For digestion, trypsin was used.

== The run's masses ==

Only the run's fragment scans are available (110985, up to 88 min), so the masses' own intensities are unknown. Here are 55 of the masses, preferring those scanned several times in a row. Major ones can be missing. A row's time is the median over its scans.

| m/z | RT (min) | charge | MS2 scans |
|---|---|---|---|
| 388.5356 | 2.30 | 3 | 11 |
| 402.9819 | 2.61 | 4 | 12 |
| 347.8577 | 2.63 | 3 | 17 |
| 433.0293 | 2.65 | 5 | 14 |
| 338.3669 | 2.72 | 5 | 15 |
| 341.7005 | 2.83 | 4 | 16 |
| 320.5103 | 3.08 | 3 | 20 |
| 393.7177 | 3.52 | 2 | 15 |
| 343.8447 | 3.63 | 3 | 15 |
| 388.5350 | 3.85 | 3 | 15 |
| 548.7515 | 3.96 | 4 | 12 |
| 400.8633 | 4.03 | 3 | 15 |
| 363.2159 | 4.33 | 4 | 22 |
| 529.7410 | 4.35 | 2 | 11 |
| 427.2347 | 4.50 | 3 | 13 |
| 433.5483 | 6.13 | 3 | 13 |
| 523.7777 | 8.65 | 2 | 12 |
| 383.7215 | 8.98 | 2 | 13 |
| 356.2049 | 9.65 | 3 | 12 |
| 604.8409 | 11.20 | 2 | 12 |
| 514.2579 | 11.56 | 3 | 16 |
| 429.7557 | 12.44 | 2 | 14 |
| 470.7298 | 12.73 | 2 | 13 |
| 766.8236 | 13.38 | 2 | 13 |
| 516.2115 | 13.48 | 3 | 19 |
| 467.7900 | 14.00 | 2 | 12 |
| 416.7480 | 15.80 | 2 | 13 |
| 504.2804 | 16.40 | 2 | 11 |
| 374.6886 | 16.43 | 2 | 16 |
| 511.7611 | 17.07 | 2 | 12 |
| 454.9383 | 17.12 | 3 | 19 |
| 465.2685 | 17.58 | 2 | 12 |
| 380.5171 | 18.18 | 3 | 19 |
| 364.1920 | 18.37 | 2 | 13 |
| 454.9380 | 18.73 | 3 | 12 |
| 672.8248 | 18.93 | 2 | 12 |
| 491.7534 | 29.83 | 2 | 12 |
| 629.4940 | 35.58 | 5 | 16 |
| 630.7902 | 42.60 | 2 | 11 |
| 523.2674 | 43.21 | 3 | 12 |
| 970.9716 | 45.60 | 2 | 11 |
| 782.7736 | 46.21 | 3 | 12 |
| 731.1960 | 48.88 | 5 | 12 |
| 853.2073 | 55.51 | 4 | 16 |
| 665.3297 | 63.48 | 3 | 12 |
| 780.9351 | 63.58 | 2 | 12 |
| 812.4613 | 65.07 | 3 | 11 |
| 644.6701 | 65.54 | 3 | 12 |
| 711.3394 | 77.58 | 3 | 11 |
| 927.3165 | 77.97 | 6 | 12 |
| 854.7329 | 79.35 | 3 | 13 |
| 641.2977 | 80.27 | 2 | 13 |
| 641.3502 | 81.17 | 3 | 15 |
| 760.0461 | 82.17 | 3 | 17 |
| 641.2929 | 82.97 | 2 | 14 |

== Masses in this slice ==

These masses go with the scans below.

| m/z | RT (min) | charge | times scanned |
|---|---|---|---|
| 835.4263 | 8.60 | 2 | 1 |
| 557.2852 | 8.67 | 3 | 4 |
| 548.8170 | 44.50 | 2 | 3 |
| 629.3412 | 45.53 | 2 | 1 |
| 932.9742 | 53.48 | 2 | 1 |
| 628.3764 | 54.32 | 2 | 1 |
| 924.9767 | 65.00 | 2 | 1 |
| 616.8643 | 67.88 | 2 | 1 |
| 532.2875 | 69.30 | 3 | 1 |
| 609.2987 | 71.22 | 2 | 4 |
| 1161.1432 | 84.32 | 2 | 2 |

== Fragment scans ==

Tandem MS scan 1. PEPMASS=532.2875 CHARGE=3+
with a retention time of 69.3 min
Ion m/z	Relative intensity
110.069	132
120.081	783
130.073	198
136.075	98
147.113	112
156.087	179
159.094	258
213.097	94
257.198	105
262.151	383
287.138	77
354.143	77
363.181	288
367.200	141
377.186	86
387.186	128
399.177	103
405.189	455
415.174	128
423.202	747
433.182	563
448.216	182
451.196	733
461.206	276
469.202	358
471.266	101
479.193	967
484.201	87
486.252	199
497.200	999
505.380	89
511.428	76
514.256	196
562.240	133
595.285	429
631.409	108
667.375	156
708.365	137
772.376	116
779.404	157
Peak assignments:
- 120.081: immonium F
- 595.285: y5
- 262.151: y2
- 448.216: y4
- 779.404: y7
- 667.375: b6
- 708.365: y6
Interpretation: QQLTPVFALFADSR with an M+2 precursor - good

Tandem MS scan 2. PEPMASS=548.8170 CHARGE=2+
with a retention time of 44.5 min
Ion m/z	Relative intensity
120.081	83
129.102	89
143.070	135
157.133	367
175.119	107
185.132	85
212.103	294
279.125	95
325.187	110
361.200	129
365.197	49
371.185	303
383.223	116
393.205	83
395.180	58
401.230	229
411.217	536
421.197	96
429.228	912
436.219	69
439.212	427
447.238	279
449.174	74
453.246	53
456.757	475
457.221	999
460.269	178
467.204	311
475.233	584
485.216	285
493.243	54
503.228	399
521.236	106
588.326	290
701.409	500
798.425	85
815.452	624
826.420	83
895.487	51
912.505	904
Peak assignments:
- 912.505: y7
- 815.452: y6
- 701.409: y5
- 456.757: y7 2+
- 157.133: a2
- 588.326: y4
- 460.269: y3
- 361.200: y2
- 325.187: internal LPN
- 175.119: y1
- 798.425: y6-NH3
- 185.132: b2
- 453.246: internal PNLQ
- 895.487: y7-NH3
Interpretation: ALPNLQVWR - good / AIPNLQVWR - speculative

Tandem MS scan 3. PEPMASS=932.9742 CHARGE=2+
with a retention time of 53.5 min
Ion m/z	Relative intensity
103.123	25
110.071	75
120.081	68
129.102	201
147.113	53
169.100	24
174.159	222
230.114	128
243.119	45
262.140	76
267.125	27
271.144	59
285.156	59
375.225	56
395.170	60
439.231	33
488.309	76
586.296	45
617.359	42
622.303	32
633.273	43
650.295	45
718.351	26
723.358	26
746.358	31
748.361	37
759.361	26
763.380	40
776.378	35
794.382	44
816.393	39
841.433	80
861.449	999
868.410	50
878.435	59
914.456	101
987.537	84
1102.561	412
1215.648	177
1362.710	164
Peak assignments:
- 1102.561: y9
- 129.102: y1-H2O
- 1215.648: y10
- 1362.710: y11
- 987.537: y8
- 262.140: y2
- 488.309: y4
- 120.081: immonium F
- 285.156: b3
- 375.225: y3
- 147.113: y1
- 586.296: b6-CH4SO
- 650.295: b6
- 633.273: b6-NH3
- 763.380: b7
- 439.231: b5-CH4SO
- 622.303: a6
- 746.358: b7-NH3
Interpretation: LGNAM(ox)FIDEQLELLDK - firm

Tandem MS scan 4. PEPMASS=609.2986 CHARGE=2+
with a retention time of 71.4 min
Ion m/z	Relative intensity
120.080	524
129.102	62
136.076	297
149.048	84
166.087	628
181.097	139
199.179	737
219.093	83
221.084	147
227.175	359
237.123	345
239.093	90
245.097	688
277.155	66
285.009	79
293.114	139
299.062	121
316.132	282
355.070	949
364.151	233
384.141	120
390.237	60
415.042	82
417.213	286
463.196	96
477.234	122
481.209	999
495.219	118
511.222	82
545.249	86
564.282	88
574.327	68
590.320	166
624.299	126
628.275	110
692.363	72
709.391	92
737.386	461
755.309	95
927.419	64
Peak assignments:
- 481.209: y4
- 199.179: a2
- 245.097: internal PM(ox)
- 166.087: y1
- 120.080: immonium F
- 737.386: b6
- 227.175: b2
- 237.123: y2
- 136.076: immonium Y
- 417.213: y4-CH4SO
- 316.132: internal PM(ox)A
- 364.151: internal YEA
- 590.320: b5
- 293.114: internal YE
- 477.234: internal LYEA
- 628.275: y5
- 709.391: a6
- 564.282: y5-CH4SO
- 511.222: internal YEAF
- 277.155: internal LY
- 927.419: y8-CH4SO
- 390.237: b3
Interpretation: LLYEAFPM(ox)AF - good / LLYEAFP(ox)MAF - speculative

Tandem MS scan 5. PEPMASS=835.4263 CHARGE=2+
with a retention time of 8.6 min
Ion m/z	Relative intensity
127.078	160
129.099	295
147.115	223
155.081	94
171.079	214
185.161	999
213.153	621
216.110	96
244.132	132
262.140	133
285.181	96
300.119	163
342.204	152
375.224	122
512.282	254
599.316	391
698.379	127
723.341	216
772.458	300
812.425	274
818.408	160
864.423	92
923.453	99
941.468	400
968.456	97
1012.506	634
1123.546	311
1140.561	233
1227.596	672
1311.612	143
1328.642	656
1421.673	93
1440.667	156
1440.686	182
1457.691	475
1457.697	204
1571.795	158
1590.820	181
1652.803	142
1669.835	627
Peak assignments:
- 1227.596: y11
- 1328.642: y12
- 1012.506: y9
- 1669.835: p
- 1457.691: y13
- 941.468: y8
- 599.316: y5
- 1123.546: y10-NH3
- 812.425: y7
- 512.282: y4
- 1140.561: y10
- 147.115: y1
- 1440.667: y13-NH3
- 342.204: b3
- 1311.612: y12-NH3
- 262.140: y2
- 244.132: y2-H2O
- 698.379: y6
- 375.224: y3
- 923.453: y8-H2O
Interpretation: VIETSQAENVSHLDK - firm

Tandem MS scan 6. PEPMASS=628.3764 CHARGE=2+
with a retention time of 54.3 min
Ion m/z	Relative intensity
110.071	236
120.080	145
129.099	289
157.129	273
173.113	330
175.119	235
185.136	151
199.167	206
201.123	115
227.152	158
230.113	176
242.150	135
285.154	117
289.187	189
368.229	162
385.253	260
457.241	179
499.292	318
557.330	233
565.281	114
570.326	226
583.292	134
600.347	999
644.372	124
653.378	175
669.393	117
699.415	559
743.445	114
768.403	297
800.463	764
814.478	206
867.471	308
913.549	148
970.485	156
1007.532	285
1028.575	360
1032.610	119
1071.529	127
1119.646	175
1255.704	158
Peak assignments:
- 1028.575: y10
- 175.119: y1
- 814.478: y8
- 457.241: y4-NH3
- 913.549: y9
- 644.372: y6
- 743.445: y7
Interpretation: LIDVAVLGIGER with an M+1 precursor - good

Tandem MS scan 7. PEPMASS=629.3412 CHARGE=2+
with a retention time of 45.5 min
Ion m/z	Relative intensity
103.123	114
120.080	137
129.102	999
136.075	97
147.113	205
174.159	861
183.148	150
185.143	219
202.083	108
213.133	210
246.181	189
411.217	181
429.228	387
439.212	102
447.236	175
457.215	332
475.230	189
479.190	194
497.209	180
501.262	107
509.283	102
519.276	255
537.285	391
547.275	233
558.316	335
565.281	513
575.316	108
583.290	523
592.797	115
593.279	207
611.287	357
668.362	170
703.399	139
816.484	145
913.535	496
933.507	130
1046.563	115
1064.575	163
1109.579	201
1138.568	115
Peak assignments:
- 129.102: y1-H2O
- 913.535: y8
- 558.316: y5-NH3
- 147.113: y1
- 246.181: y2
- 816.484: y7
- 703.399: y6
Interpretation: (ac)-TSNPLQTIDVK - good

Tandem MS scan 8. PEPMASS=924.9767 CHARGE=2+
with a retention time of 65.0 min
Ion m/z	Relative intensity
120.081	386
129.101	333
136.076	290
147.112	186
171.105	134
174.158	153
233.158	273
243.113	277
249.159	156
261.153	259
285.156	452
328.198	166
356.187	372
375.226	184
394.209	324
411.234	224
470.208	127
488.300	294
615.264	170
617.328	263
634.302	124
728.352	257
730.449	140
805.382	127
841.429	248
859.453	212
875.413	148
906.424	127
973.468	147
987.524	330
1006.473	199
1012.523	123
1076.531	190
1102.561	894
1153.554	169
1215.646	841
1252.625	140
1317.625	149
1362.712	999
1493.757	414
Relative to scan 3, the neutral mass is about 15.99 Da lighter. The peaks in common include that scan's b3, y1, y3, y8, y9, y10 and y11. Moved by the same mass: that scan's b6 to 634.302.
Peak assignments:
- 1362.712: y11
- 1102.561: y9
- 1215.646: y10
- 285.156: b3
- 1493.757: y12
- 120.081: immonium F
- 129.101: y1-H2O
- 987.524: y8
- 147.112: y1
- 375.226: y3
- 470.208: b5-NH3
- 634.302: b6
Interpretation: LGNAMFIDEQLELLDK - firm

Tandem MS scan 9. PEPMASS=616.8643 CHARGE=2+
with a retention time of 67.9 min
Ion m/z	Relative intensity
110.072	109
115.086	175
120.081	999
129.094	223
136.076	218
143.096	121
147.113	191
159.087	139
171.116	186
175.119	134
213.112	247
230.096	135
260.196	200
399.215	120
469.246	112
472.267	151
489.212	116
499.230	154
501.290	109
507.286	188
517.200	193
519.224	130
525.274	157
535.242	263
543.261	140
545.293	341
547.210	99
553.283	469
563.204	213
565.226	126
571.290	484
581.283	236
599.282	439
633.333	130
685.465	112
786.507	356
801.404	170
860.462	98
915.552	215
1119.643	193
Peak assignments:
- 120.081: immonium F
- 786.507: y7
- 915.552: y8
- 260.196: y2
- 1119.643: y10
- 147.113: y1
- 171.116: b2
- 685.465: y6
- 860.462: b8
Interpretation: LGFETALQLLK - firm

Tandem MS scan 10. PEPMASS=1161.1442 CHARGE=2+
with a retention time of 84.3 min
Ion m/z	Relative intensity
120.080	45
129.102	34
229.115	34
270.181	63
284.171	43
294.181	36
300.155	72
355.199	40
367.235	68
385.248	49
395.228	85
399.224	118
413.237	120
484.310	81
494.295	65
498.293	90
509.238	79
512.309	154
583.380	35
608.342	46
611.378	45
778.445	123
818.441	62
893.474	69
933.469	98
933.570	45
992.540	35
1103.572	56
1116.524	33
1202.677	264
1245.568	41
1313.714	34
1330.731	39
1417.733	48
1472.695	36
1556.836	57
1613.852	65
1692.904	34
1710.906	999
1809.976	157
Peak assignments:
- 1710.906: y16
- 1202.677: y11
- 1809.976: y17
- 512.309: b5
- 778.445: y7
- 413.237: b4
- 395.228: b4-H2O
- 484.310: a5
- 509.238: internal PGPEQ
- 300.155: b3
- 893.474: y8
- 1613.852: y15
- 494.295: b5-H2O
- 270.181: internal GLV
- 1556.836: y14
- 385.248: a4
- 608.342: y5
- 611.378: b6
- 120.080: immonium F
- 1330.731: y12
- 294.181: y2
- 583.380: a6
- 992.540: y9
- 1692.904: y16-H2O
- 1313.714: y12-NH3
- 129.102: y1-H2O
Interpretation: EIGLVVPGPEQPLVDGISQVFK - firm

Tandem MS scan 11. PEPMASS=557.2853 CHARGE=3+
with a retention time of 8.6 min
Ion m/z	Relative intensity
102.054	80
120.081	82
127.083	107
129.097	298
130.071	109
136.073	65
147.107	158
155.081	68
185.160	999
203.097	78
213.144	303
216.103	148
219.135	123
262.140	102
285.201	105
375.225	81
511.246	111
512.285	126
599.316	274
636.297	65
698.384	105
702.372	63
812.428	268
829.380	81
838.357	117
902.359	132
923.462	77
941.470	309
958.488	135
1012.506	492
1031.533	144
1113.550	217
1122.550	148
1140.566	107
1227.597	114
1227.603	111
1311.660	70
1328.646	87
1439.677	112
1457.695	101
Same neutral mass as scan 5, at another charge and at about the same time. Shared peaks include scan 5's y6, y7, y8, y9, y10, y11, y12 and y13.
Peak assignments:
- 1012.506: y9
- 941.470: y8
- 599.316: y5
- 812.428: y7
- 1122.550: y10-H2O
- 512.285: y4
- 1227.597: y11
- 1439.677: y13-H2O
- 1140.566: y10
- 698.384: y6
- 262.140: y2
- 1457.695: y13
- 1328.646: y12
- 375.225: y3
- 102.054: immonium E
- 923.462: y8-H2O
Interpretation: VIETSQAENVSHLDK - firm

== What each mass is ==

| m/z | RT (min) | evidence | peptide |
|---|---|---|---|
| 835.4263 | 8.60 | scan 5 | VIETSQAENVSHLDK |
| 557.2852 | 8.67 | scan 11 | VIETSQAENVSHLDK |
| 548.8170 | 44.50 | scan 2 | ALPNLQVWR |
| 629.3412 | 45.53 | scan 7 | (ac)-TSNPLQTIDVK |
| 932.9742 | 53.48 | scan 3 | LGNAM(ox)FIDEQLELLDK |
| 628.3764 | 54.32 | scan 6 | LIDVAVLGIGER with an M+1 precursor |
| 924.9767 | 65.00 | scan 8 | LGNAMFIDEQLELLDK |
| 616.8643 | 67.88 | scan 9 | LGFETALQLLK |
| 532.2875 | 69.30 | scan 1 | QQLTPVFALFADSR with an M+2 precursor |
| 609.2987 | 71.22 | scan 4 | LLYEAFPM(ox)AF (site uncertain) |
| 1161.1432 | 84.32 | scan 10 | EIGLVVPGPEQPLVDGISQVFK |